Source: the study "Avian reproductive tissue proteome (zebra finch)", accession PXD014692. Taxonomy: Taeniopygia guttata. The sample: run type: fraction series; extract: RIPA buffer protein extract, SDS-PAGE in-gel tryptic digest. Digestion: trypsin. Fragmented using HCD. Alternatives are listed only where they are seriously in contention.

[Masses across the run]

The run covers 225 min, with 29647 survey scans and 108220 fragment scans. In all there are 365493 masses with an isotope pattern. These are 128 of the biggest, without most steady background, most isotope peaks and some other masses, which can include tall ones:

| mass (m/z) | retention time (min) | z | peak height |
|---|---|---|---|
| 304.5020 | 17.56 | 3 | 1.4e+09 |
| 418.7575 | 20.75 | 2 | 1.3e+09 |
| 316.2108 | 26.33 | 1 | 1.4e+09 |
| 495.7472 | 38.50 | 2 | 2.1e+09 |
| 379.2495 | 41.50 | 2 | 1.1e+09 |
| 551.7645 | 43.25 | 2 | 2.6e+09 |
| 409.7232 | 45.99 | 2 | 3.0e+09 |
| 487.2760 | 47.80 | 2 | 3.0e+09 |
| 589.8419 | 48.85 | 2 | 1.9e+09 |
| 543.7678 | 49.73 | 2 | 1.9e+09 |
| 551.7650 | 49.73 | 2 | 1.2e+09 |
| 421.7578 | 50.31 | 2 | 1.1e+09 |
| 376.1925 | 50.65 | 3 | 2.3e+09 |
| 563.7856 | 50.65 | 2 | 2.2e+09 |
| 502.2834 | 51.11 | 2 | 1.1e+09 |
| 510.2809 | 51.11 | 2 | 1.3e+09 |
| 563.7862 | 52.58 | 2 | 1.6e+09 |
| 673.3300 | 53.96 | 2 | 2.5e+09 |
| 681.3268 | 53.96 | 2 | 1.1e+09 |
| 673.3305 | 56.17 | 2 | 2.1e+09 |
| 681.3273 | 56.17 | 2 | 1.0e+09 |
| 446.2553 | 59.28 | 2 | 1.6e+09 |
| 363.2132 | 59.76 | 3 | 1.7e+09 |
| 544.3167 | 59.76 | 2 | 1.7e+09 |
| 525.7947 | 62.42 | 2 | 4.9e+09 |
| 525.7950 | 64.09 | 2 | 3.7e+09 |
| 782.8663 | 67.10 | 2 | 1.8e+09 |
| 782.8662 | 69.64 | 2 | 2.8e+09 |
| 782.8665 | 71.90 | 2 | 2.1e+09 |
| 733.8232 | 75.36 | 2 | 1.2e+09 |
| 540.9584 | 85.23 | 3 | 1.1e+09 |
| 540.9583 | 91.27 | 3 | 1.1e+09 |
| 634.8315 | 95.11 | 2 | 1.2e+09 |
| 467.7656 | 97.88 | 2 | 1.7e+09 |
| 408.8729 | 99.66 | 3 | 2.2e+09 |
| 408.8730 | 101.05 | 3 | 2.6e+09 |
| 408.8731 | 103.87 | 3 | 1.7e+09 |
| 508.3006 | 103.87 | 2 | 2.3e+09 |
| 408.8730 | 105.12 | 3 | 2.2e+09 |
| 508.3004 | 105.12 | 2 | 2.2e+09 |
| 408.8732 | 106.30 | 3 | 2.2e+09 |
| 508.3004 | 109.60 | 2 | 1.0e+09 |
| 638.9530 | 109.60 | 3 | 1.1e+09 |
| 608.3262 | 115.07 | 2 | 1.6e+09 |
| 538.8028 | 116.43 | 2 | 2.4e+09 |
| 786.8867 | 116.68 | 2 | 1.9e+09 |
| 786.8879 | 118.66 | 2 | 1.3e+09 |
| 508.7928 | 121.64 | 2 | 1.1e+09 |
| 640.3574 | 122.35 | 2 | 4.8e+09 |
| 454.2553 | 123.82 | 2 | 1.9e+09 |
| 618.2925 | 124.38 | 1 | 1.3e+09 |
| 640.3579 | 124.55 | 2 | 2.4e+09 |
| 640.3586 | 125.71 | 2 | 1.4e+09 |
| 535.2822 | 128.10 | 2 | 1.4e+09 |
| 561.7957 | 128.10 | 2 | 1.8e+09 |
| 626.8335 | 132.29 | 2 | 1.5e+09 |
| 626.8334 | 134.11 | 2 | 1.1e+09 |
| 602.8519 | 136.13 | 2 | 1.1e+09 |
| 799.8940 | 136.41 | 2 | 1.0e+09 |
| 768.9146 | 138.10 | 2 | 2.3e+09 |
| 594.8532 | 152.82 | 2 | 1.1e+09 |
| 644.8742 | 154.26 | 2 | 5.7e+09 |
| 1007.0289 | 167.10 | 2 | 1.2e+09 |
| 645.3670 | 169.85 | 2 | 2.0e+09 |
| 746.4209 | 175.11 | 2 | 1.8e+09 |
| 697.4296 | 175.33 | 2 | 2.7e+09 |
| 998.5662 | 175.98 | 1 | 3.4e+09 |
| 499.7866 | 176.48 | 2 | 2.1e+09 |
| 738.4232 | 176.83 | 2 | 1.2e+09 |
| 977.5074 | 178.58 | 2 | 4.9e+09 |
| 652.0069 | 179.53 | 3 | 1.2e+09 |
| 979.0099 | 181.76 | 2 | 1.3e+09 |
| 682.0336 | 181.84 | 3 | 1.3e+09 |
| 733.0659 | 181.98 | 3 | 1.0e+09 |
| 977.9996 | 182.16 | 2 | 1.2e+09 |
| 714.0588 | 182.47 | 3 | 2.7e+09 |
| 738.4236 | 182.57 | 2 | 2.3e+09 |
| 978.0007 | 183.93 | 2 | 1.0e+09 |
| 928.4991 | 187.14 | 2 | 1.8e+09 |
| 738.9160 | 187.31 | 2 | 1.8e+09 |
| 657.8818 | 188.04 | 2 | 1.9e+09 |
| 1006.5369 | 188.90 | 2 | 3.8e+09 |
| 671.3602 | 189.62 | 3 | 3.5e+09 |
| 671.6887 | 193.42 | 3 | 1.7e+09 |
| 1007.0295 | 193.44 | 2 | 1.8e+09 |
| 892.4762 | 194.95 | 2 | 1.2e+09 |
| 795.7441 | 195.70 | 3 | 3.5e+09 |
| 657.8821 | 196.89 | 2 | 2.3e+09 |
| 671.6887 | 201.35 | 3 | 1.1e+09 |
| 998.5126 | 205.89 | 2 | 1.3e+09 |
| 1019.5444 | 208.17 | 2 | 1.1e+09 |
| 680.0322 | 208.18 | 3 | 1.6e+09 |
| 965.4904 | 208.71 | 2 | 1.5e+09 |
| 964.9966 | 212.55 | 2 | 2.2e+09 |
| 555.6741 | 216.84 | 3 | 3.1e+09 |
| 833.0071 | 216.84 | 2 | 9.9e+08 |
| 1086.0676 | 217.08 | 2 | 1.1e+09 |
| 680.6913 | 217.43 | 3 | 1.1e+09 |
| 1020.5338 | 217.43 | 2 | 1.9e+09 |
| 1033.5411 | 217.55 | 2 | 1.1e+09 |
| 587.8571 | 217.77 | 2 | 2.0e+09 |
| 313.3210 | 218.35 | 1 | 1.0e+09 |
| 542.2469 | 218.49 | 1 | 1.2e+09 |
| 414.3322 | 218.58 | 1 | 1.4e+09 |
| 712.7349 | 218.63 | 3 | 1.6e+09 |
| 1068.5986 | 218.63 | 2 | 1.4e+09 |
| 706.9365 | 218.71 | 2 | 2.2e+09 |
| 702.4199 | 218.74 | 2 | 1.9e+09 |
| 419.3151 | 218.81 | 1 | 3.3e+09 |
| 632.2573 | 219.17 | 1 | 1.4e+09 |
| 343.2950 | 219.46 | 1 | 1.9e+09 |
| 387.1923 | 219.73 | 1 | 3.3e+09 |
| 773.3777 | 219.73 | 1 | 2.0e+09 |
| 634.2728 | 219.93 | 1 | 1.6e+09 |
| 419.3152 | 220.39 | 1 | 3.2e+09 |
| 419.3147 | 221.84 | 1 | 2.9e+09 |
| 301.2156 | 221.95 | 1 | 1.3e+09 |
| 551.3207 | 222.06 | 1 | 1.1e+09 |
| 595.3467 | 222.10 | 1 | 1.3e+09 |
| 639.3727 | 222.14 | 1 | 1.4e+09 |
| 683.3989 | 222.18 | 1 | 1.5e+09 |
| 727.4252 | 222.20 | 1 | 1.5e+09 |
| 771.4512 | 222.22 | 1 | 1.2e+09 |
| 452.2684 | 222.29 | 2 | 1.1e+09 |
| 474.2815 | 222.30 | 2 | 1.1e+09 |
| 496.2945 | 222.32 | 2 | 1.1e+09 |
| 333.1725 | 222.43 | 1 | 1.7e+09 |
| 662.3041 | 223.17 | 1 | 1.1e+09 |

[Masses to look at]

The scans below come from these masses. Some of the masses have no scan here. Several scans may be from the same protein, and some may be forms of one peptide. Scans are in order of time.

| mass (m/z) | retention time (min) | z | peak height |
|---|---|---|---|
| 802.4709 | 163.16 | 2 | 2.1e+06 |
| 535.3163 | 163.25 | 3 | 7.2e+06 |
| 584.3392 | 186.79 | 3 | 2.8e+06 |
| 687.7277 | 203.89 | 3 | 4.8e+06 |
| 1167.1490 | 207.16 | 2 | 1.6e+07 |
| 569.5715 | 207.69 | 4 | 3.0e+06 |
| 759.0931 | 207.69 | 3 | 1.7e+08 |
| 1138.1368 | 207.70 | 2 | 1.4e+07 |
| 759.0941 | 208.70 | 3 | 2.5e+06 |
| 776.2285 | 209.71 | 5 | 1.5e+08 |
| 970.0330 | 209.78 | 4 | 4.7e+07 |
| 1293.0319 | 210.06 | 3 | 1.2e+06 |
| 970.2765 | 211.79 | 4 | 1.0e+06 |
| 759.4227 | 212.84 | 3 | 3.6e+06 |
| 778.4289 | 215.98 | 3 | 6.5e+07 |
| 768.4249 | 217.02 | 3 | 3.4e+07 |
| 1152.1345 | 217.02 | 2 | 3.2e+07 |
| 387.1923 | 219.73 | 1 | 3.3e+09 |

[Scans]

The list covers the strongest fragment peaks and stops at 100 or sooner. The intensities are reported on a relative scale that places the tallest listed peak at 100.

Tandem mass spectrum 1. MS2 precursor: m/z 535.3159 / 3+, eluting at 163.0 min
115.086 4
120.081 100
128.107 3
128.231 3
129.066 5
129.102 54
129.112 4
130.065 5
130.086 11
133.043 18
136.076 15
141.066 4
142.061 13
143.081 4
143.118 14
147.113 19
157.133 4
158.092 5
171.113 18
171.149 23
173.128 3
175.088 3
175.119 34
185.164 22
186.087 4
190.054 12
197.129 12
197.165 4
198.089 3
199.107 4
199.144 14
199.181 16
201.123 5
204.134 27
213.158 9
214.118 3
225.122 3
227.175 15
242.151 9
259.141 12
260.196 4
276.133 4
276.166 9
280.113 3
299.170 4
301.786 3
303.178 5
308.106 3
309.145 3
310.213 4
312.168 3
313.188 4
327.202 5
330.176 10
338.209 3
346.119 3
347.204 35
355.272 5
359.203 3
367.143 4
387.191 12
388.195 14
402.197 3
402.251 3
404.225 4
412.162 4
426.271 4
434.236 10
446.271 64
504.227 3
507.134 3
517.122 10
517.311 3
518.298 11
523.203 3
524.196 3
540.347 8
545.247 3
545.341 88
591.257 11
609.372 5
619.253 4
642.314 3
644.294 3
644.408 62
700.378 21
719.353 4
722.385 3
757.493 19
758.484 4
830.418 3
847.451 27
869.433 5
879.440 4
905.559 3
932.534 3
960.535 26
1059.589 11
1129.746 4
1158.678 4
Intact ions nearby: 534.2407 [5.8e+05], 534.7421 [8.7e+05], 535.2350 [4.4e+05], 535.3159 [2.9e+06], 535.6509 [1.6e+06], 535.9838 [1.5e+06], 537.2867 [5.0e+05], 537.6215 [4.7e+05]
Assignments: y1 +R at 175.119, y2 +T at 276.166, y3 +A at 347.204, y4 +V at 446.271, y5 +V at 545.341, y6 +V at 644.408, y7 +L at 757.493, b3 +KLL at 355.272, b5 +GQ at 540.347, b6 +C[+57.0215] at 700.378, b7 +F at 847.451, b8 +L at 960.535, b9 +V at 1059.589, b10 +V at 1158.678, y1-NH3 at 158.092, y2-NH3 at 259.141, y3-NH3 at 330.176, b7-NH3 at 830.418, a8 at 932.534, int. LG-CO at 143.118, int. LG at 171.113, int. VV-CO at 171.149, int. LV-CO at 185.164, int. GQ at 186.087, int. VV at 199.144, int. LL-CO at 199.181, int. LV at 213.158, int. LL at 227.175, int. C[+57.0215]F-CO at 280.113, int. LGQ at 299.170, int. C[+57.0215]F at 308.106, int. GQC[+57.0215] at 346.119, imm(F) at 120.081, imm(C(cam)) at 133.043
Best candidate: KLLGQC[+57.0215]FLVVVATR (0.99)
From: Hemoglobin alpha, subunit A (HBAA, B5G3P7) (or a close relative)

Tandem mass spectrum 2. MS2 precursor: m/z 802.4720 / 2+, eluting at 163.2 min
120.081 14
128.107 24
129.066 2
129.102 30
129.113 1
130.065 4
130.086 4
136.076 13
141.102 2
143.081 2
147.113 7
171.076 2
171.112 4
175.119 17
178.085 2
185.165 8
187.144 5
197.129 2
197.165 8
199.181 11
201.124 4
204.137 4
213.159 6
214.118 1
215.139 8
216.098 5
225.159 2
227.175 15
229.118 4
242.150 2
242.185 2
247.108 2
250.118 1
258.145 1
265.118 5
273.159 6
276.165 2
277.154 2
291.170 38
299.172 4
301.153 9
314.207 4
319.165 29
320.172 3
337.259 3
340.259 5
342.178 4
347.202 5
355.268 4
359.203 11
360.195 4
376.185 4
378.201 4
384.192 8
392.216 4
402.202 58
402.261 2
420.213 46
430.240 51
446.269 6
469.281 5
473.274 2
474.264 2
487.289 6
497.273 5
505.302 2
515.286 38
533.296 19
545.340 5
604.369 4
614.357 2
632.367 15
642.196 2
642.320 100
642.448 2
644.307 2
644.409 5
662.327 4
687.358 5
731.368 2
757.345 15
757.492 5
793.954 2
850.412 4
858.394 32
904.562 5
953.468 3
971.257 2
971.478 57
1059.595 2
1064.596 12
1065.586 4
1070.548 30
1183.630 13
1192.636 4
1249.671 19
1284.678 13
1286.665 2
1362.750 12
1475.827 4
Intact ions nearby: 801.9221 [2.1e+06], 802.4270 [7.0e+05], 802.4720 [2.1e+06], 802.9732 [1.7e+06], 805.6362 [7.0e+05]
Same neutral mass as scan 1, in a different charge state and at about the same time. Recurring here: that scan's b9, y1, y2, y3, y4, y5, y6 and y7.
Assignments: y1 +R at 175.119, y2 +T at 276.165, y3 +A at 347.202, y4 +V at 446.269, y5 +V at 545.340, y6 +V at 644.409, y7 +L at 757.492, y8 +F at 904.562, y9 +C[+57.0215] at 1064.596, y10 +Q at 1192.636, y11 +G at 1249.671, y12 +L at 1362.750, y13 +L at 1475.827, b2 +KL at 242.185, b3 +L at 355.268, b9 at 1059.595, b2-NH3 at 225.159, b3-H2O at 337.259, precursor-NH3++ at 793.954, imm(F) at 120.081, imm(R) at 129.113
Best candidate: KLLGQC[+57.0215]FLVVVATR (0.90)
From: Hemoglobin alpha, subunit A (HBAA, B5G3P7) (or a close relative)

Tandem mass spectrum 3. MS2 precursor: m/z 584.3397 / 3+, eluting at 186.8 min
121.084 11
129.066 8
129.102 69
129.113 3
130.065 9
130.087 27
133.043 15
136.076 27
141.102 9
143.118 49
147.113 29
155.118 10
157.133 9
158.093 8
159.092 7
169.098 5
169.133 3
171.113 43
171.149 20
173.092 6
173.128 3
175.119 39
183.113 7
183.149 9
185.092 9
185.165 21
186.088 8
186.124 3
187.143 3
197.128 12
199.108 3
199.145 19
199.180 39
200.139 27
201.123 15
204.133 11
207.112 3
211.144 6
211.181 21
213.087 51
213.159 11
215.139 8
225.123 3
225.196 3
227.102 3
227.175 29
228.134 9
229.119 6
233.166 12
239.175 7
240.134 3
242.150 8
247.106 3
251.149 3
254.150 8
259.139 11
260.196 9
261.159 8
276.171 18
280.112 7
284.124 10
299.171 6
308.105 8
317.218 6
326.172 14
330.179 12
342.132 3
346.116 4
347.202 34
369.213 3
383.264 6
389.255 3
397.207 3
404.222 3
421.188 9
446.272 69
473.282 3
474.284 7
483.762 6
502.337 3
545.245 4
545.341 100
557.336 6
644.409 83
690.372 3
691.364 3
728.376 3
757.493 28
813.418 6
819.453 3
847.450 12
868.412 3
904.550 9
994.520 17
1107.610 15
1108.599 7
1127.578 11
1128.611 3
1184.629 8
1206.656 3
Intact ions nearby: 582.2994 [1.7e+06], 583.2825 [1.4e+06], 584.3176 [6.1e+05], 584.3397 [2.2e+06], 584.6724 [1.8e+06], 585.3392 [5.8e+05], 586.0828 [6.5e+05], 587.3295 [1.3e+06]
Compared with scan 2, this peptide measures about 147.07 Da heavier. Recurring here: that scan's y1, y3, y4, y5, y6 and y7. Shifted by that mass: that scan's b2 to 389.255 (b3 here), b3 to 502.337 (b4 here).
Assignments: y1 +R at 175.119, y3 +AT at 347.202, y4 +V at 446.272, y5 +V at 545.341, y6 +V at 644.409, y7 +L at 757.493, b2 +FK at 276.171, b3 +L at 389.255, b4 +L at 502.337, b7 +GQC[+57.0215] at 847.450, b8 +F at 994.520, b9 +L at 1107.610, y1-NH3 at 158.093, y3-NH3 at 330.179, b3-H2O++ at 186.124, a7 at 819.453, int. LGQ at 299.171, int. GQC[+57.0215] at 346.116, int. C[+57.0215]FL at 421.188, imm(R) at 129.113, imm(C(cam)) at 133.043
Best candidate: FKLLGQC[+57.0215]FLVVVATR (0.98)
From: Hemoglobin alpha, subunit A (HBAA, B5G3P7) (or a close relative)

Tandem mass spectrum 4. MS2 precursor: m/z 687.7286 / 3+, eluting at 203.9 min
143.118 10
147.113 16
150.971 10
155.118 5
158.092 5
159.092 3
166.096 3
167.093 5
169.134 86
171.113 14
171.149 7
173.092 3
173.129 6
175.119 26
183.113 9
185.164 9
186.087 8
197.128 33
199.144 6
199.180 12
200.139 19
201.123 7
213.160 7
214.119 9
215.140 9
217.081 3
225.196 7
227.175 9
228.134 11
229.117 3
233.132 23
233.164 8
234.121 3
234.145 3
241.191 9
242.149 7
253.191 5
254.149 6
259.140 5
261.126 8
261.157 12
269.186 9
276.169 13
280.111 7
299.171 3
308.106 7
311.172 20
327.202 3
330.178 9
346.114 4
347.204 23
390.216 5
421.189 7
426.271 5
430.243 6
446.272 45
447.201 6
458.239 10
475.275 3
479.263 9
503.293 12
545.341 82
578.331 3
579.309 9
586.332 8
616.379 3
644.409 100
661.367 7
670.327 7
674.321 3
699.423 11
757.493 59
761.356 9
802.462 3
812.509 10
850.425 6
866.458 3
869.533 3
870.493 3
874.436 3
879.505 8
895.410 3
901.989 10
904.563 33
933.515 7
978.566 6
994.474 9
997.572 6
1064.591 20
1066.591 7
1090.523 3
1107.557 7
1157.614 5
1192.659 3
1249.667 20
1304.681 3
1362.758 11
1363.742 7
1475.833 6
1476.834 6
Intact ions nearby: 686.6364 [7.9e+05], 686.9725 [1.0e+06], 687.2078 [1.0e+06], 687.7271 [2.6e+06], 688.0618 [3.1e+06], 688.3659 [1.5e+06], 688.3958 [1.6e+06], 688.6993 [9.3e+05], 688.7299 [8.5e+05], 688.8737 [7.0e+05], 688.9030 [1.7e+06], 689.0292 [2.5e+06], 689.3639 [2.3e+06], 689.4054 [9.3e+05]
Against scan 3, this peptide measures about 310.17 Da heavier. The peaks in common include that scan's y1, y3, y4, y5, y6 and y7. Shifted by that mass: that scan's b2 to 586.332 (b5 here), b3 to 699.423 (b6 here), b4 to 812.509 (b7 here), b7 to 1157.614 (b10 here), b8 to 1304.681 (b11 here).
Assignments: y1 +R at 175.119, y2 +T at 276.169, y3 +A at 347.204, y4 +V at 446.272, y5 +V at 545.341, y6 +V at 644.409, y7 +L at 757.493, y8 +F at 904.563, y9 +C[+57.0215] at 1064.591, y10 +Q at 1192.659, y11 +G at 1249.667, y12 +L at 1362.758, y13 +L at 1475.833, b2 +PV at 197.128, b3 +N at 311.172, b4 +F at 458.239, b5 +K at 586.332, b6 +L at 699.423, b7 +L at 812.509, b8 +G at 869.533, b10 +QC[+57.0215] at 1157.614, b10++ at 579.309, b11 +F at 1304.681, y1-NH3 at 158.092, y2-NH3 at 259.140, y3-NH3 at 330.178, a2 at 169.134, a4 at 430.243, int. LG-CO at 143.118, int. LG at 171.113, int. VV-CO at 171.149, int. AT at 173.092, int. LV-CO at 185.164, int. GQ at 186.087, int. VV at 199.144, int. LL-CO at 199.180, int. LV at 213.160, int. VN at 214.119, int. LL at 227.175, int. C[+57.0215]F-CO at 280.111, int. LGQ at 299.171, int. C[+57.0215]F at 308.106, int. NFK at 390.216, int. C[+57.0215]FL at 421.189, y13 M+1 at 1476.834
Best candidate: PVNFKLLGQC[+57.0215]FLVVVATR (0.99)
From: Hemoglobin alpha, subunit A (HBAA, B5G3P7) (or a close relative)

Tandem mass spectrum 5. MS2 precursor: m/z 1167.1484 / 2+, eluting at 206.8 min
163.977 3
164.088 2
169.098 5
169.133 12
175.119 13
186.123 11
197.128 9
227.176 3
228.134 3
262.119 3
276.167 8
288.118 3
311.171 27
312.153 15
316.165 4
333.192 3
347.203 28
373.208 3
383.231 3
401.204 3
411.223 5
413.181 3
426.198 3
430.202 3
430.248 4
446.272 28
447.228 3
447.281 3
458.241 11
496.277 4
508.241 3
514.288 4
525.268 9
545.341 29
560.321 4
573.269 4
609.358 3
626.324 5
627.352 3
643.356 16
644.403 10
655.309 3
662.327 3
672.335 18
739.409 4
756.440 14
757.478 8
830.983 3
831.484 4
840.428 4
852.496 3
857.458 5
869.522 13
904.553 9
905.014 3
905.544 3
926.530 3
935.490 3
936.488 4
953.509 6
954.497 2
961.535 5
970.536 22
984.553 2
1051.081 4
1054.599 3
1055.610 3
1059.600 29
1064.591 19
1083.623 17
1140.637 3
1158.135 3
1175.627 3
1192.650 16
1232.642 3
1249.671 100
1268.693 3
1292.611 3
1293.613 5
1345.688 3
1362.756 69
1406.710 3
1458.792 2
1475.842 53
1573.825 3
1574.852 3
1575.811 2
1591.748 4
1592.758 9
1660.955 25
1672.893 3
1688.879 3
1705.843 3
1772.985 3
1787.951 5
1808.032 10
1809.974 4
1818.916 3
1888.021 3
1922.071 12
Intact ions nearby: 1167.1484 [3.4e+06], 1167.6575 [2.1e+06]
Relative to scan 4, this peptide measures about 272.12 Da heavier. The peaks in common include scan 4's y5, y6, y8, y9, y10, y11, y12 and y13.
Assignments: y1 +R at 175.119, y2 +T at 276.167, y3 +A at 347.203, y4 +V at 446.272, y5 +V at 545.341, y6 +V at 644.403, y8 +FL at 904.553, y9 +C[+57.0215] at 1064.591, y10 +Q at 1192.650, y11 +G at 1249.671, y12 +L at 1362.756, y13 +L at 1475.842, y15++ +FK[+58.0055] at 905.014, b3 +VDP at 312.153, b4 +V at 411.223, b5 +N at 525.268, b6 +F at 672.335, y10-NH3 at 1175.627, y11-NH3 at 1232.642, y18-H2O++ at 1051.081, b5-NH3 at 508.241, b6-NH3 at 655.309, b7-H2O at 840.428, b8-H2O at 953.509, b8-NH3 at 954.497, a4 at 383.231, precursor-H2O++ at 1158.135, int. PV-CO at 169.133, int. PV at 197.128, int. LL at 227.176, int. NF at 262.119, int. PVN at 311.171, int. DPVN at 426.198, int. PVNF at 458.241
Best candidate: VDPVNFK[+58.0055]LLGQC[+57.0215]FLVVVATR (0.75)
From: Hemoglobin alpha, subunit A (HBAA, B5G3P7) (or a close relative), if the peptide is right

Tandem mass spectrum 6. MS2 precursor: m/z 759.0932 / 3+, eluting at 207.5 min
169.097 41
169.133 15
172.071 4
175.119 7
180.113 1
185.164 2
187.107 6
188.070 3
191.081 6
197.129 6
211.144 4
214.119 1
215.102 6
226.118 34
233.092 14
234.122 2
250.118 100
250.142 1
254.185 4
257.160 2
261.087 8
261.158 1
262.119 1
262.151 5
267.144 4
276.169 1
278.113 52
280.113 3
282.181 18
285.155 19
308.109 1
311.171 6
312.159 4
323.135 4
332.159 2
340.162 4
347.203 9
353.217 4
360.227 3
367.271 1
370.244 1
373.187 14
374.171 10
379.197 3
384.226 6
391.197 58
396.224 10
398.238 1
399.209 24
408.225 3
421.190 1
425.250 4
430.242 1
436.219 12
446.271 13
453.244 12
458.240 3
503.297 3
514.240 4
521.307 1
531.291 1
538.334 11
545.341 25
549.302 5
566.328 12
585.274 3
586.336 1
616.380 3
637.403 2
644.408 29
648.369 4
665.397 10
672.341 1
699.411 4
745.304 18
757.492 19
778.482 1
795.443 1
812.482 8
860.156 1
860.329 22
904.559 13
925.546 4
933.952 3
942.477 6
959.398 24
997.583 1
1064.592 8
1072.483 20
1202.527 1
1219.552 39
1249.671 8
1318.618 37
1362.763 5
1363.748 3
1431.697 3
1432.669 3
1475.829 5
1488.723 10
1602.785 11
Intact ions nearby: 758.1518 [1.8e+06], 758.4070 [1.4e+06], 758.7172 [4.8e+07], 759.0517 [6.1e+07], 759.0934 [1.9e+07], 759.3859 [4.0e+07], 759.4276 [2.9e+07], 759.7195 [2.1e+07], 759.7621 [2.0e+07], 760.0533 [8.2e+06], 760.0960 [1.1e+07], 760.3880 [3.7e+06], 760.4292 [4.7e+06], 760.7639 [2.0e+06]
Compared with scan 4, this peptide measures about 214.09 Da heavier. Shared peaks include scan 4's y5, y6, y7, y8, y9, y11, y12 and y13. Shifted by that mass: that scan's b4 to 672.341 (b6 here).
Assignments: y1 +R at 175.119, y2 +T at 276.169, y3 +A at 347.203, y4 +V at 446.271, y5 +V at 545.341, y6 +V at 644.408, y7 +L at 757.492, y8 +F at 904.559, y9 +C[+57.0215] at 1064.592, y11 +GQ at 1249.671, y12 +L at 1362.763, y13 +L at 1475.829, b2 +VD at 215.102, b3 +P at 312.159, b6 +VNF at 672.341, y7-H2O++ at 370.244, a2 at 187.107
Best candidate: VDPVNFKLLGQC[+57.0215]FLVVVATR (0.99)
From: Hemoglobin alpha, subunit A (HBAA, B5G3P7) (or a close relative)

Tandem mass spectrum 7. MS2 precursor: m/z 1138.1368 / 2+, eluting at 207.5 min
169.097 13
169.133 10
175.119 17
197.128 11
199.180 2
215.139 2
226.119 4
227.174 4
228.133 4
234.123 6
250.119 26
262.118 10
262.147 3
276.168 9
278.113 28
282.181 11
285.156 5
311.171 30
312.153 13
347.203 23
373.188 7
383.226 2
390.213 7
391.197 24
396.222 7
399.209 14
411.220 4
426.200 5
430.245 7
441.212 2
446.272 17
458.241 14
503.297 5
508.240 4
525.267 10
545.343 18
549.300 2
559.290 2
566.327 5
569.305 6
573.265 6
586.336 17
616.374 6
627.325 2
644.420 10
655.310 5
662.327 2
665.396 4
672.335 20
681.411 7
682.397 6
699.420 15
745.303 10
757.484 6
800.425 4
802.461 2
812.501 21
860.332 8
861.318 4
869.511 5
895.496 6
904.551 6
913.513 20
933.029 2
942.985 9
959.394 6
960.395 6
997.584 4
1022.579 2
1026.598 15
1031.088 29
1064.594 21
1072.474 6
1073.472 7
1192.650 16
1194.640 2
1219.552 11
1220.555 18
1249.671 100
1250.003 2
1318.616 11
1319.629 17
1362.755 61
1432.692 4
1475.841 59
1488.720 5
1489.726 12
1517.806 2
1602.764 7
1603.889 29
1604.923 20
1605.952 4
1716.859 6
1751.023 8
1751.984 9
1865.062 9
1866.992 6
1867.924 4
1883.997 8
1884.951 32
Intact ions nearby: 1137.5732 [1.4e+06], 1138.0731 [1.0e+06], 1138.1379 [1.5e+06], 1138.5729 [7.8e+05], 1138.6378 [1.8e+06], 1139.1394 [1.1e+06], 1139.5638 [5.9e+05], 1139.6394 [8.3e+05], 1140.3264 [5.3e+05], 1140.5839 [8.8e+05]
Same neutral mass as scan 6, at another charge and at about the same time. The peaks in common include scan 6's y4, y5, y7, y8, y9, y11, y12 and y13.
Assignments: y1 +R at 175.119, y2 +T at 276.168, y3 +A at 347.203, y4 +V at 446.272, y5 +V at 545.343, y7 +LV at 757.484, y8 +F at 904.551, y9 +C[+57.0215] at 1064.594, y10 +Q at 1192.650, y11 +G at 1249.671, y12 +L at 1362.755, y13 +L at 1475.841, y14++ +K at 802.461, y15 +F at 1751.023, y16 +N at 1865.062, y16++ at 933.029, y18++ +PV at 1031.088, b3 +VDP at 312.153, b4 +V at 411.220, b5 +N at 525.267, b6 +F at 672.335, b7 +K at 800.425, b8 +L at 913.513, b9 +L at 1026.598, y18-NH3++ at 1022.579, b5-NH3 at 508.240, b6-NH3 at 655.310, b8-H2O at 895.496, b11-NH3 at 1194.640, a4 at 383.226, int. PV-CO at 169.133, int. PV at 197.128, int. LL-CO at 199.180, int. LL at 227.174, int. NF-CO at 234.123, int. NF at 262.118, int. PVN at 311.171, int. NFK at 390.213, int. DPVN at 426.200, int. PVNF at 458.241, int. NFKL at 503.297, int. PVNFK at 586.336, int. PVNFKL at 699.420
Best candidate: VDPVNFKLLGQC[+57.0215]FLVVVATR (0.99)
From: Hemoglobin alpha, subunit A (HBAA, B5G3P7) (or a close relative)

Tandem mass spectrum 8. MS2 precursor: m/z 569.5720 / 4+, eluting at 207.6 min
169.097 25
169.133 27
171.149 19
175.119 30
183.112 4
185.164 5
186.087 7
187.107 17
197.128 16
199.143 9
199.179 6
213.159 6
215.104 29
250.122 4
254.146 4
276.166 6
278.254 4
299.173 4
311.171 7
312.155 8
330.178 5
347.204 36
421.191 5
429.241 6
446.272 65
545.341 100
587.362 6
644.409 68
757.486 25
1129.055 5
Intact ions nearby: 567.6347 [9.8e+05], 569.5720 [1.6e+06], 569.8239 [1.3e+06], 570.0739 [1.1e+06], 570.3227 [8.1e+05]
Same neutral mass as scan 7, in a different charge state and at about the same time. Recurring here: that scan's b3, y1, y2, y3, y4, y5 and y7.
Assignments: y1 +R at 175.119, y2 +T at 276.166, y3 +A at 347.204, y4 +V at 446.272, y5 +V at 545.341, y6 +V at 644.409, y7 +L at 757.486, b2 +VD at 215.104, b3 +P at 312.155, y3-NH3 at 330.178, y4-NH3 at 429.241, a2 at 187.107, int. PV-CO at 169.133, int. VV-CO at 171.149, int. LV-CO at 185.164, int. GQ at 186.087, int. PV at 197.128, int. VV at 199.143, int. LV at 213.159, int. LGQ at 299.173, int. PVN at 311.171, int. C[+57.0215]FL at 421.191
Best candidate: VDPVNFKLLGQC[+57.0215]FLVVVATR (0.90)
From: Hemoglobin alpha, subunit A (HBAA, B5G3P7) (or a close relative)

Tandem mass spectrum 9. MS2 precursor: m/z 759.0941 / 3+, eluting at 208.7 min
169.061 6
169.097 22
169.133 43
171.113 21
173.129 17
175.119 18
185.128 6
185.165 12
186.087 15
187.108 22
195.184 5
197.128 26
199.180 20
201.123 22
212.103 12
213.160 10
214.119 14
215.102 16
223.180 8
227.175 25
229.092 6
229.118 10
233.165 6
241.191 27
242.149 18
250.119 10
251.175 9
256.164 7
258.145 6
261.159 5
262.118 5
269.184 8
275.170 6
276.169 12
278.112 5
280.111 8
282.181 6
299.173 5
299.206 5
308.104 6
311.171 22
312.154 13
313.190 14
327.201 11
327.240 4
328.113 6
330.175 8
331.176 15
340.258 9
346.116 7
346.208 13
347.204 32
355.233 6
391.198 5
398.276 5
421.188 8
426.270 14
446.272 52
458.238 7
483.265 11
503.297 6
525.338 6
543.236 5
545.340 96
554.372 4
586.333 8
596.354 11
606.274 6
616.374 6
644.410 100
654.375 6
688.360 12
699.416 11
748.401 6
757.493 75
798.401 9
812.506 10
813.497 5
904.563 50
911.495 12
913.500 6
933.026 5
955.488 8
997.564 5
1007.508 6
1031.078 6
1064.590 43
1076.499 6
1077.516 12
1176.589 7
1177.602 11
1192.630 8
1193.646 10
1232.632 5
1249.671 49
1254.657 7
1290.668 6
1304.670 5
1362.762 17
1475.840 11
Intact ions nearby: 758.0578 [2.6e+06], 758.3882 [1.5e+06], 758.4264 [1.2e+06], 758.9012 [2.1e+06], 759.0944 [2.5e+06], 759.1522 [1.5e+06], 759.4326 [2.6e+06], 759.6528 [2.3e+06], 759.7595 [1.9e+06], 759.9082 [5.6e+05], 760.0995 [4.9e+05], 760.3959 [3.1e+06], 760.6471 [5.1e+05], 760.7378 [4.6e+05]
Same neutral mass as scan 7, at another charge. Shared peaks include that scan's y7, y8, y9, y11, y12, y13, y16++ and y18++.
Assignments: y1 +R at 175.119, y2 +T at 276.169, y3 +A at 347.204, y4 +V at 446.272, y5 +V at 545.340, y6 +V at 644.410, y7 +L at 757.493, y8 +F at 904.563, y9 +C[+57.0215] at 1064.590, y11 +GQ at 1249.671, y12 +L at 1362.762, y13 +L at 1475.840, y16++ +NFK at 933.026, y18++ +PV at 1031.078, b2 +VD at 215.102, b3 +P at 312.154, y3-NH3 at 330.175, y11-NH3 at 1232.632, a2 at 187.108, int. PV-CO at 169.133, int. LG at 171.113, int. LV-CO at 185.165, int. GQ at 186.087, int. PV at 197.128, int. LL-CO at 199.180, int. LV at 213.160, int. VN at 214.119, int. LL at 227.175, int. FL-CO at 233.165, int. FL at 261.159, int. NF at 262.118, int. C[+57.0215]F-CO at 280.111, int. LGQ at 299.173, int. C[+57.0215]F at 308.104, int. PVN at 311.171, int. GQC[+57.0215] at 346.116, int. C[+57.0215]FL at 421.188, int. PVNF at 458.238, int. NFKL at 503.297, int. PVNFK at 586.333, int. PVNFKL at 699.416
Best candidate: VDPVNFKLLGQC[+57.0215]FLVVVATR (0.99)
From: Hemoglobin alpha, subunit A (HBAA, B5G3P7) (or a close relative)

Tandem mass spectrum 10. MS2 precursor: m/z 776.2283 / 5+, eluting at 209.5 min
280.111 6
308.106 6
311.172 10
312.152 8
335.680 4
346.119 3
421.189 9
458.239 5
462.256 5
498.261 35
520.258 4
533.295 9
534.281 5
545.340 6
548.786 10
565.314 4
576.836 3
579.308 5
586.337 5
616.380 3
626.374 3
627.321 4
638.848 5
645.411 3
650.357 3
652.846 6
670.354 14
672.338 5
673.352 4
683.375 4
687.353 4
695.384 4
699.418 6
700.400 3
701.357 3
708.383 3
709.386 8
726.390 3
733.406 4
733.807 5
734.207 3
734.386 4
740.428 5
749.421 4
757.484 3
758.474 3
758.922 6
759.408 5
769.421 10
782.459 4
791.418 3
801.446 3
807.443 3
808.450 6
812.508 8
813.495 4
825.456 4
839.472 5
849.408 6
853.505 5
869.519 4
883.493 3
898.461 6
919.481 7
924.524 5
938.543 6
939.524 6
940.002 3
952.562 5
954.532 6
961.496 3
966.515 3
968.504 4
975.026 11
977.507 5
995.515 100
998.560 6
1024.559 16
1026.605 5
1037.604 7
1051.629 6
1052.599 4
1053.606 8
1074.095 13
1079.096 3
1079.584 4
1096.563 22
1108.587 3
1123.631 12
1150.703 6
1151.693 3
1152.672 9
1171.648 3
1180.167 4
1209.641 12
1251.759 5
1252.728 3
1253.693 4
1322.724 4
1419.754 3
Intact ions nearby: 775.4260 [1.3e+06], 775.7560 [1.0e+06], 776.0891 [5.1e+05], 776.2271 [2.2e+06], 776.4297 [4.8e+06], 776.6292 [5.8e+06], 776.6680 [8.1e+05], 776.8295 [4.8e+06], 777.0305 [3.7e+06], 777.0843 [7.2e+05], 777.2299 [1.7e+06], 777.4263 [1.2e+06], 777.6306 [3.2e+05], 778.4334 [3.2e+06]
Compared with scan 7, this peptide measures about 1601.85 Da heavier. The peaks in common include scan 7's b3, b6 and b9.
Assignments: y4 at 462.256, y5 +A at 533.295, y6 +H at 670.354, y6++ at 335.680, y7 +V at 769.421, y8 +E at 898.461, y9 +P at 995.515, y9++ at 498.261, y10 +T at 1096.563, y10++ at 548.786, y11 +L at 1209.641, y12 +L at 1322.724, y18++ at 975.026, y18+++ at 650.357, y19++ +V at 1024.559, y19+++ at 683.375, y20++ +V at 1074.095, y21++ +V at 1123.631, y21+++ at 749.421, y22++ +L at 1180.167, y23++ +F at 1253.693, y33^5 at 733.406, b3 +VDP at 312.152, b6 +VNF at 672.338, b9 +KLL at 1026.605, y9-H2O at 977.507, y18-NH3++ at 966.515, y22-NH3++ at 1171.648, int. C[+57.0215]F-CO at 280.111, int. C[+57.0215]F at 308.106, int. PVN at 311.172, int. GQC[+57.0215] at 346.119, int. C[+57.0215]FL at 421.189, int. PVNF at 458.239, int. C[+57.0215]FLV at 520.258, int. PVNFK at 586.337, int. PVNFKL at 699.418
Best candidate: VDPVNFKLLGQC[+57.0215]FLVVVATRNPSLLTPEVHASLDK (0.99)
From: Hemoglobin alpha, subunit A (HBAA, B5G3P7) (or a close relative)

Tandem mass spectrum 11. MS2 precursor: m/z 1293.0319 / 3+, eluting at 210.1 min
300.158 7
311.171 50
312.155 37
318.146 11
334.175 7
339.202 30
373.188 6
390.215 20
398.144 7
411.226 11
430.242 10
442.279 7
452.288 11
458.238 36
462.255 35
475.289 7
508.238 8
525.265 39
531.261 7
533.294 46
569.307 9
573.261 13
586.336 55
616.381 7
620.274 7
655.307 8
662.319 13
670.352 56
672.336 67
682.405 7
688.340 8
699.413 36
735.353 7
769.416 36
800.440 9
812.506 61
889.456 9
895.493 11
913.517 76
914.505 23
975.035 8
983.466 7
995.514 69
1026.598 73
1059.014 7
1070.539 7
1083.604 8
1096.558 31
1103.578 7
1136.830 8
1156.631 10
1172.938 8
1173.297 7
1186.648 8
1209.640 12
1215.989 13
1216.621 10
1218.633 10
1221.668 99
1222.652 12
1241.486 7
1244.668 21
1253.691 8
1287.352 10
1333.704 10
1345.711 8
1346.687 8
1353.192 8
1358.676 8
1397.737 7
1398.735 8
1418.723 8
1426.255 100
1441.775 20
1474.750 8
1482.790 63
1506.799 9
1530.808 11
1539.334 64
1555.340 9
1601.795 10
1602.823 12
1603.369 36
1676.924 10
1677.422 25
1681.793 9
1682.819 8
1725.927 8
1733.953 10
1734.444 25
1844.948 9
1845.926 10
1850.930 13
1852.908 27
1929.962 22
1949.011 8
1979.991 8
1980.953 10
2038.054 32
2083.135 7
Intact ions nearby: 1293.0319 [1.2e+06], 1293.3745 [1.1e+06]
The same neutral mass as scan 10, in a different charge state. Recurring here: that scan's y5, y6, y7, y9, y10, y11, y18++ and y23++.
Assignments: y4 at 462.255, y5 +A at 533.294, y6 +H at 670.352, y7 +V at 769.416, y9 +PE at 995.514, y10 +T at 1096.558, y11 +L at 1209.640, y14 +PSL at 1506.799, y18 at 1949.011, y18++ at 975.035, y23++ at 1253.691, y24++ +C[+57.0215] at 1333.704, y25++ +Q at 1397.737, y26++ +G at 1426.255, y27++ +L at 1482.790, y28++ +L at 1539.334, y29++ +K at 1603.369, y30++ +F at 1676.924, y31++ +N at 1733.953, y33+++ +PV at 1221.668, b3 +VDP at 312.155, b4 +V at 411.226, b5 +N at 525.265, b6 +F at 672.336, b7 +K at 800.440, b8 +L at 913.517, b9 +L at 1026.598, b10 +G at 1083.604, b26++ at 1441.775, y15-H2O at 1602.823, y28-NH3++ at 1530.808, b5-NH3 at 508.238, b6-NH3 at 655.307, b8-H2O at 895.493, b19-H2O at 2083.135, precursor-NH3+++ at 1287.352, int. PVN at 311.171, int. NFK at 390.215, int. PVNF at 458.238, int. PVNFK at 586.336, int. PVNFKL at 699.413, y30++ M+1 at 1677.422, y31++ M+1 at 1734.444
Best candidate: VDPVNFKLLGQC[+57.0215]FLVVVATRNPSLLTPEVHASLDK (0.90)
From: Hemoglobin alpha, subunit A (HBAA, B5G3P7) (or a close relative)

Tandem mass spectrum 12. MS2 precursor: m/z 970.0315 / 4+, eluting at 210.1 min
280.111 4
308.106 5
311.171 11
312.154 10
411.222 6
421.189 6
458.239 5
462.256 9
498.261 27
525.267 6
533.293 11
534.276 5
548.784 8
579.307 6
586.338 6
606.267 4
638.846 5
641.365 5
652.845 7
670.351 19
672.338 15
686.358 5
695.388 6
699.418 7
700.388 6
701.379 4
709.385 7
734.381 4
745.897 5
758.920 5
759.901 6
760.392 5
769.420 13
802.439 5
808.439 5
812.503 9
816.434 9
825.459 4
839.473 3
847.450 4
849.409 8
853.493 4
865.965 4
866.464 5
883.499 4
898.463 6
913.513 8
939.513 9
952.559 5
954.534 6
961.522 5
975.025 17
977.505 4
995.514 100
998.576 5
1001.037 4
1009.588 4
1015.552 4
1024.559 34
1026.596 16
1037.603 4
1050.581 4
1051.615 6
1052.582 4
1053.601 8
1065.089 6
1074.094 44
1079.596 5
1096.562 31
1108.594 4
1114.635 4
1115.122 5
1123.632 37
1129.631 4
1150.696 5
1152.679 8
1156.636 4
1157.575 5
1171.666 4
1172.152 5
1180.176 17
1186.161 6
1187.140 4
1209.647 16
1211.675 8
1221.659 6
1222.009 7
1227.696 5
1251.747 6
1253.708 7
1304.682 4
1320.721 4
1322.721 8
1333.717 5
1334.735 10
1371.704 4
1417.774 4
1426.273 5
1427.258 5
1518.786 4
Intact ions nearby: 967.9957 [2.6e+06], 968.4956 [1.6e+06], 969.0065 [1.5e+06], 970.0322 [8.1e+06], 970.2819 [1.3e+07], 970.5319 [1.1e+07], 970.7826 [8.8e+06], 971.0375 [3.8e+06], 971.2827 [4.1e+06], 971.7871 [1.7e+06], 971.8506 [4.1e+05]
The same neutral mass as scan 10, in a different charge state. Recurring here: that scan's y11, y12, y18++, y19++, y20++, y21++, y22++ and y23++.
Assignments: y4 at 462.256, y5 +A at 533.293, y6 +H at 670.351, y7 +V at 769.420, y8 +E at 898.463, y9 +P at 995.514, y9++ at 498.261, y10 +T at 1096.562, y10++ at 548.784, y11 +L at 1209.647, y12 +L at 1322.721, y17++ at 939.513, y18++ +A at 975.025, y19++ +V at 1024.559, y20++ +V at 1074.094, y21++ +V at 1123.632, y22++ +L at 1180.176, y23++ +F at 1253.708, y24++ +C[+57.0215] at 1333.717, y26++ +GQ at 1426.273, b3 +VDP at 312.154, b4 +V at 411.222, b5 +N at 525.267, b6 +F at 672.338, b8 +KL at 913.513, b9 +L at 1026.596, b11 +GQ at 1211.675, b12 +C[+57.0215] at 1371.704, b12++ at 686.358, b13 +F at 1518.786, b14++ +L at 816.434, b15++ +V at 865.965, b21++ at 1186.161, b24++ +PSL at 1334.735, y9-H2O at 977.505, y19-H2O++ at 1015.552, y20-H2O++ at 1065.089, y21-NH3++ at 1115.122, y22-NH3++ at 1171.666, int. C[+57.0215]F-CO at 280.111, int. C[+57.0215]F at 308.106, int. PVN at 311.171, int. C[+57.0215]FL at 421.189, int. PVNF at 458.239, int. PVNFK at 586.338, int. PVNFKL at 699.418, b15++ M+1 at 866.464
Best candidate: VDPVNFKLLGQC[+57.0215]FLVVVATRNPSLLTPEVHASLDK (0.99)
From: Hemoglobin alpha, subunit A (HBAA, B5G3P7) (or a close relative)

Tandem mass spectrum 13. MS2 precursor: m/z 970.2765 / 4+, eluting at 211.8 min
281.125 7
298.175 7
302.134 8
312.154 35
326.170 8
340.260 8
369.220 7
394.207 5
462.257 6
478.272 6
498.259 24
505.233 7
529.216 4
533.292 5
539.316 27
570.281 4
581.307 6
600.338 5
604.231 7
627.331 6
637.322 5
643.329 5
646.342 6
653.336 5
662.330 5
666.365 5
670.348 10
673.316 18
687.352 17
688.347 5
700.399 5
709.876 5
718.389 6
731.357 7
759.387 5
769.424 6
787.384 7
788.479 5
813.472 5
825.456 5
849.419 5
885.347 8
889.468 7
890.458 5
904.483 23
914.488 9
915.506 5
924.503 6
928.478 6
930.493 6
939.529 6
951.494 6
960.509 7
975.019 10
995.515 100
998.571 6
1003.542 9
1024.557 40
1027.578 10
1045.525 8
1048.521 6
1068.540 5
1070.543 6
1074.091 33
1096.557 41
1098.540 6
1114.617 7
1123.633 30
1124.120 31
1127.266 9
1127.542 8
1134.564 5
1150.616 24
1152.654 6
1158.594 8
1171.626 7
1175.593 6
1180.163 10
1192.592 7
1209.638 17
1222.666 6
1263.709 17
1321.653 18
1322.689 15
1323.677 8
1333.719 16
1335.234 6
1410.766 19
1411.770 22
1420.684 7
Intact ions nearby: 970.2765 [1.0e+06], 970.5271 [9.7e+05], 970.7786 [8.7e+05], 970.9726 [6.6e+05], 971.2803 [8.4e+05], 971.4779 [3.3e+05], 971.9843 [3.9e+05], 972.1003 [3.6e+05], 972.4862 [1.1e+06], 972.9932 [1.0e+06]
Against scan 10, this peptide measures about 0.97 Da heavier. The peaks in common include that scan's y9++, y10, y11, y18++, y19++, y20++, y21++ and y22++. Moved by the same mass: scan 10's b6 to 673.316, b9 to 1027.578.
Assignments: y4 at 462.257, y5 +A at 533.292, y6 +H at 670.348, y7 +V at 769.424, y9 +PE at 995.515, y9++ at 498.259, y10 +T at 1096.557, y11 +L at 1209.638, y18++ at 975.019, y19++ +V at 1024.557, y20++ +V at 1074.091, y21++ +V at 1123.633, y22++ +L at 1180.163, y24++ +C[+57.0215]F at 1333.719, y24+++ at 889.468, b3 +VDP at 312.154, b6 +VN[+0.9840]F at 673.316, b8 +KL at 914.488, b9 +L at 1027.578, b24++ at 1335.234, y17-H2O++ at 930.493, y21-H2O++ at 1114.617, int. PSL at 298.175, int. PEV at 326.170, int. PVN[+0.9840]FKL at 700.399
Best candidate: VDPVN[+0.9840]FKLLGQC[+57.0215]FLVVVATRNPSLLTPEVHASLDK (0.90)
From: Hemoglobin alpha, subunit A (HBAA, B5G3P7) (or a close relative)

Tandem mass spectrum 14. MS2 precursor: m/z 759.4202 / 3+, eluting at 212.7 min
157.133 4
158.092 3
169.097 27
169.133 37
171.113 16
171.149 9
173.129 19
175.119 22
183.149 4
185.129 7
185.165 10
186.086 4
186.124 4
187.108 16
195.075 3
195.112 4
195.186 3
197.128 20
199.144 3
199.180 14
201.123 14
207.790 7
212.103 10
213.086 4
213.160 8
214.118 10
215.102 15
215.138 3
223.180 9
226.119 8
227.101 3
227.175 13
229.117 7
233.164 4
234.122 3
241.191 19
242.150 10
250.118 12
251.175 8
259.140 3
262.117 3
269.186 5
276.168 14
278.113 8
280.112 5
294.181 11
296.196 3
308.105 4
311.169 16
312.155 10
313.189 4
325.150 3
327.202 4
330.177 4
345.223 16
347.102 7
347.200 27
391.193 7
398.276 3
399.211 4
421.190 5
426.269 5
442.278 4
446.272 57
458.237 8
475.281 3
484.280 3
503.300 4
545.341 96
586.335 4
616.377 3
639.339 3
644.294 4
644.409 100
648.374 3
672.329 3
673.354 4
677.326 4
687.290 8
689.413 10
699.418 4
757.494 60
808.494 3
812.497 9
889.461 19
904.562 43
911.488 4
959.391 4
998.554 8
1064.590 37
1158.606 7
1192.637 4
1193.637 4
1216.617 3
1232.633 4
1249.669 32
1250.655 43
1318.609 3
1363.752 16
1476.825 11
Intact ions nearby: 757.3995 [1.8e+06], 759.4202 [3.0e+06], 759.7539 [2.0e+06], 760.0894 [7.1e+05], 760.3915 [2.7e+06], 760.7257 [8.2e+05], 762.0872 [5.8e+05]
Against scan 9, this peptide measures about 0.98 Da heavier. The peaks in common include that scan's y2, y3, y4, y5, y6, y7, y8 and y9. Moved by the same mass: scan 9's y11 to 1250.655, y12 to 1363.752, y13 to 1476.825.
Assignments: y1 +R at 175.119, y2 +T at 276.168, y3 +A at 347.200, y4 +V at 446.272, y5 +V at 545.341, y6 +V at 644.409, y7 +L at 757.494, y8 +F at 904.562, y9 +C[+57.0215] at 1064.590, y10 +Q[+0.9840] at 1193.637, y11 +G at 1250.655, y12 +L at 1363.752, y13 +L at 1476.825, b2 +VD at 215.102, b3 +P at 312.155, b6 +VNF at 672.329, y1-NH3 at 158.092, y2-NH3 at 259.140, y3-NH3 at 330.177, a2 at 187.108, int. PV-CO at 169.133, int. LG at 171.113, int. VV-CO at 171.149, int. LV-CO at 185.165, int. VN-CO at 186.124, int. PV at 197.128, int. VV at 199.144, int. LL-CO at 199.180, int. DP at 213.086, int. LV at 213.160, int. VN at 214.118, int. LL at 227.175, int. NF-CO at 234.122, int. NF at 262.117, int. C[+57.0215]F-CO at 280.112, int. C[+57.0215]F at 308.105, int. PVN at 311.169, int. GQ[+0.9840]C[+57.0215] at 347.102, int. C[+57.0215]FL at 421.190, int. PVNF at 458.237, int. NFKL at 503.300, int. PVNFK at 586.335, int. PVNFKL at 699.418
Best candidate: VDPVNFKLLGQ[+0.9840]C[+57.0215]FLVVVATR (0.98)
From: Hemoglobin alpha, subunit A (HBAA, B5G3P7) (or a close relative)

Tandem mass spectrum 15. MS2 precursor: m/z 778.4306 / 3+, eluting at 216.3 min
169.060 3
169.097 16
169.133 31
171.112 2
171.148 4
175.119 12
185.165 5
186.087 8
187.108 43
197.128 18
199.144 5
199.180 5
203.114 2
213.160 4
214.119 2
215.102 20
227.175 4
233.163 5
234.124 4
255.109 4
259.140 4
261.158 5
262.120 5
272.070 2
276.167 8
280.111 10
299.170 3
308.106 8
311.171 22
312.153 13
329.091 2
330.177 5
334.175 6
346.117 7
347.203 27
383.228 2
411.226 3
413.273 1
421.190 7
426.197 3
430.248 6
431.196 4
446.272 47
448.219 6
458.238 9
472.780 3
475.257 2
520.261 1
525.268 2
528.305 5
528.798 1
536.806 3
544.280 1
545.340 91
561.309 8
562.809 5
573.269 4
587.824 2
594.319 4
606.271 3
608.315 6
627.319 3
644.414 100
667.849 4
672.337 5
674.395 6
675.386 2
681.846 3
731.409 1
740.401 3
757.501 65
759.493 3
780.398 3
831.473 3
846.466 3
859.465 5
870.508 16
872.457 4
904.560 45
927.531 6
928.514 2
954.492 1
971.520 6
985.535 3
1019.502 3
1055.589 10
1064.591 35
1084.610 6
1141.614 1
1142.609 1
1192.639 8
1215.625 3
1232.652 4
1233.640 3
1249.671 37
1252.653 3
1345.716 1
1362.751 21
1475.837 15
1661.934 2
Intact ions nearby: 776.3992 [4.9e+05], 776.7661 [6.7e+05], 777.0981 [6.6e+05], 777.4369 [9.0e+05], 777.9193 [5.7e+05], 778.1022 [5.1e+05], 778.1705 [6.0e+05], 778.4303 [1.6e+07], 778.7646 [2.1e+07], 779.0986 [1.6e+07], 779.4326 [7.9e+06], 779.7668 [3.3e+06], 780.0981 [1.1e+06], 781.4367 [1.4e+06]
Relative to scan 9, the neutral mass is about 58.01 Da heavier. Recurring here: that scan's y4, y5, y6, y8, y9, y11, y12 and y13.
Assignments: y1 +R at 175.119, y2 +T at 276.167, y3 +A at 347.203, y4 +V at 446.272, y5 +V at 545.340, y6 +V at 644.414, y8 +FL at 904.560, y9 +C[+57.0215] at 1064.591, y10 +Q at 1192.639, y11 +G at 1249.671, y12 +L at 1362.751, y13 +L at 1475.837, y14 +K[+58.0055] at 1661.934, y14++ at 831.473, b2 +VD at 215.102, b3 +P at 312.153, b4 +V at 411.226, b5 +N at 525.268, b6 +F at 672.337, b8 +K[+58.0055]L at 971.520, b9 +L at 1084.610, b10 +G at 1141.614, y2-NH3 at 259.140, y3-NH3 at 330.177, y10-H2O++ at 587.824, y11-NH3 at 1232.652, y12-NH3 at 1345.716, b8-NH3 at 954.492, b11-NH3 at 1252.653, b17-NH3++ at 985.535, a2 at 187.108, a4 at 383.228, int. PV-CO at 169.133, int. LG at 171.112, int. VV-CO at 171.148, int. LV-CO at 185.165, int. GQ at 186.087, int. PV at 197.128, int. VV at 199.144, int. LL-CO at 199.180, int. LV at 213.160, int. VN at 214.119, int. LL at 227.175, int. FL-CO at 233.163, int. NF-CO at 234.124, int. FL at 261.158, int. NF at 262.120, int. C[+57.0215]F-CO at 280.111, int. LGQ at 299.170, int. C[+57.0215]F at 308.106, int. PVN at 311.171, int. FK[+58.0055] at 334.175, int. GQC[+57.0215] at 346.117, int. K[+58.0055]LL at 413.273, int. C[+57.0215]FL at 421.190, int. DPVN at 426.197, int. NFK[+58.0055] at 448.219, int. PVNF at 458.238, int. C[+57.0215]FLV at 520.261, b10 M+1 at 1142.609
Best candidate: VDPVNFK[+58.0055]LLGQC[+57.0215]FLVVVATR (0.75)
From: Hemoglobin alpha, subunit A (HBAA, B5G3P7) (or a close relative), if the peptide is right

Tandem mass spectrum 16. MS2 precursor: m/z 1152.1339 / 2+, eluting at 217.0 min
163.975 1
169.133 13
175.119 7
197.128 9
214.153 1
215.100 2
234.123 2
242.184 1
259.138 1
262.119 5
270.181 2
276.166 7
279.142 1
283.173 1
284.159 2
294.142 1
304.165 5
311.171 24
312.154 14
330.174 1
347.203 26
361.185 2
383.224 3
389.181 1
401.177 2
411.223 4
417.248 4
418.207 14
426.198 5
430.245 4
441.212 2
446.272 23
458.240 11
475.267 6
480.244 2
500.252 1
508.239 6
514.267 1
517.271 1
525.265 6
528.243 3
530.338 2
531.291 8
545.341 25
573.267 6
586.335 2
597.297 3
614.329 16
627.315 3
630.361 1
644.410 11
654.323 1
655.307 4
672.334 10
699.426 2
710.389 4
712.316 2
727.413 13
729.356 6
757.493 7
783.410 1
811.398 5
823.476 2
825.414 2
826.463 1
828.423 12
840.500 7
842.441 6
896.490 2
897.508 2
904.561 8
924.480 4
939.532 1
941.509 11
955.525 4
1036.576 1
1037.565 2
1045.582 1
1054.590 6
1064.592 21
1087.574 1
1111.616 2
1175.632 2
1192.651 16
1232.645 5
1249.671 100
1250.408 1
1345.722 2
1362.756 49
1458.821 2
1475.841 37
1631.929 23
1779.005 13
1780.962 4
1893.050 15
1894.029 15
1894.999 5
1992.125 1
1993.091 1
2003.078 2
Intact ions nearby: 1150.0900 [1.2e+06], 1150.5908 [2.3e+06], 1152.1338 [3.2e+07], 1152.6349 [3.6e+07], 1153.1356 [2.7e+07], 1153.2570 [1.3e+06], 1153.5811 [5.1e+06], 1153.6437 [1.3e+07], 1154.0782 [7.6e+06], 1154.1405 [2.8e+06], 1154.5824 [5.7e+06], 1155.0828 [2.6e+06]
Against scan 9, the neutral mass is about 27.99 Da heavier. Shared peaks include that scan's y5, y6, y7, y8, y9, y11, y12 and y13.
Assignments: y1 +R at 175.119, y2 +T at 276.166, y3 +A at 347.203, y4 +V at 446.272, y5 +V at 545.341, y6 +V at 644.410, y7 +L at 757.493, y8 +F at 904.561, y9 +C[+57.0215] at 1064.592, y10 +Q at 1192.651, y11 +G at 1249.671, y12 +L at 1362.756, y13 +L at 1475.841, y14 +K[+27.9949] at 1631.929, y15 +F at 1779.005, y16 +N at 1893.050, y17 +V at 1992.125, b2 +VD at 215.100, b3 +P at 312.154, b4 +V at 411.223, b5 +N at 525.265, b6 +F at 672.334, b7 +K[+27.9949] at 828.423, b8 +L at 941.509, b9 +L at 1054.590, b10 +G at 1111.616, y2-NH3 at 259.138, y3-NH3 at 330.174, y10-NH3 at 1175.632, y11-NH3 at 1232.645, y12-NH3 at 1345.722, y13-NH3 at 1458.821, b3-H2O at 294.142, b5-NH3 at 508.239, b6-H2O at 654.323, b6-NH3 at 655.307, b7-NH3 at 811.398, b8-NH3 at 924.480, b9-H2O at 1036.576, b9-NH3 at 1037.565, a3 at 284.159, int. PV-CO at 169.133, int. PV at 197.128, int. NF-CO at 234.123, int. K[+27.9949]L-CO at 242.184, int. NF at 262.119, int. K[+27.9949]L at 270.181, int. FK[+27.9949] at 304.165, int. PVN at 311.171, int. VNF at 361.185, int. FK[+27.9949]L at 417.248, int. NFK[+27.9949] at 418.207, int. DPVN at 426.198, int. PVNF at 458.240, int. NFK[+27.9949]L at 531.291, int. PVNFK[+27.9949] at 614.329, int. PVNFK[+27.9949]L at 727.413
Best candidate: VDPVNFK[+27.9949]LLGQC[+57.0215]FLVVVATR (0.90)
From: Hemoglobin alpha, subunit A (HBAA, B5G3P7) (or a close relative)

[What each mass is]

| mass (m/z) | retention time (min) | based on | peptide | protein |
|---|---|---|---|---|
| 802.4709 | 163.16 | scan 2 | KLLGQC[+57.0215]FLVVVATR | HBAA (or a close relative) |
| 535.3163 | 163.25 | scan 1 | KLLGQC[+57.0215]FLVVVATR | HBAA (or a close relative) |
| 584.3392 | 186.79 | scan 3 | FKLLGQC[+57.0215]FLVVVATR | HBAA (or a close relative) |
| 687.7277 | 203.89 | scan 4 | PVNFKLLGQC[+57.0215]FLVVVATR | HBAA (or a close relative) |
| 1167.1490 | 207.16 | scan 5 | VDPVNFK[+58.0055]LLGQC[+57.0215]FLVVVATR (uncertain) | HBAA (or a close relative), if the peptide is right |
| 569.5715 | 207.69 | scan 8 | VDPVNFKLLGQC[+57.0215]FLVVVATR | HBAA (or a close relative) |
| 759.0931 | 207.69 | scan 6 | VDPVNFKLLGQC[+57.0215]FLVVVATR | HBAA (or a close relative) |
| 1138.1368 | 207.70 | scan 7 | VDPVNFKLLGQC[+57.0215]FLVVVATR | HBAA (or a close relative) |
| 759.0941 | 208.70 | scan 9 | VDPVNFKLLGQC[+57.0215]FLVVVATR | HBAA (or a close relative) |
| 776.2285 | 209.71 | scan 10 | VDPVNFKLLGQC[+57.0215]FLVVVATRNPSLLTPEVHASLDK | HBAA (or a close relative) |
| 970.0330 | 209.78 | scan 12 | VDPVNFKLLGQC[+57.0215]FLVVVATRNPSLLTPEVHASLDK | HBAA (or a close relative) |
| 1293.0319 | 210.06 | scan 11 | VDPVNFKLLGQC[+57.0215]FLVVVATRNPSLLTPEVHASLDK | HBAA (or a close relative) |
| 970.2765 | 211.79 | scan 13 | VDPVN[+0.9840]FKLLGQC[+57.0215]FLVVVATRNPSLLTPEVHASLDK | HBAA (or a close relative) |
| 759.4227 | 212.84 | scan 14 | VDPVNFKLLGQ[+0.9840]C[+57.0215]FLVVVATR | HBAA (or a close relative) |
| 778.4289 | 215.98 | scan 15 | VDPVNFK[+58.0055]LLGQC[+57.0215]FLVVVATR (uncertain) | HBAA (or a close relative), if the peptide is right |
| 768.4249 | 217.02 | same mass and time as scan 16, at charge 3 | VDPVNFK[+27.9949]LLGQC[+57.0215]FLVVVATR | HBAA (or a close relative) |
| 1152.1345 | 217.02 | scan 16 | VDPVNFK[+27.9949]LLGQC[+57.0215]FLVVVATR | HBAA (or a close relative) |
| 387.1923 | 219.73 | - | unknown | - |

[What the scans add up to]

- Scans 1, 2, 3, 4, 6, 7, 8, 9, 10, 11, 12, 13, 14 and 16: 5 peptides of Hemoglobin alpha, subunit A (HBAA, B5G3P7). These scans cover residues 94-128 of its 142 residues. Scans 5 and 15 may belong here too.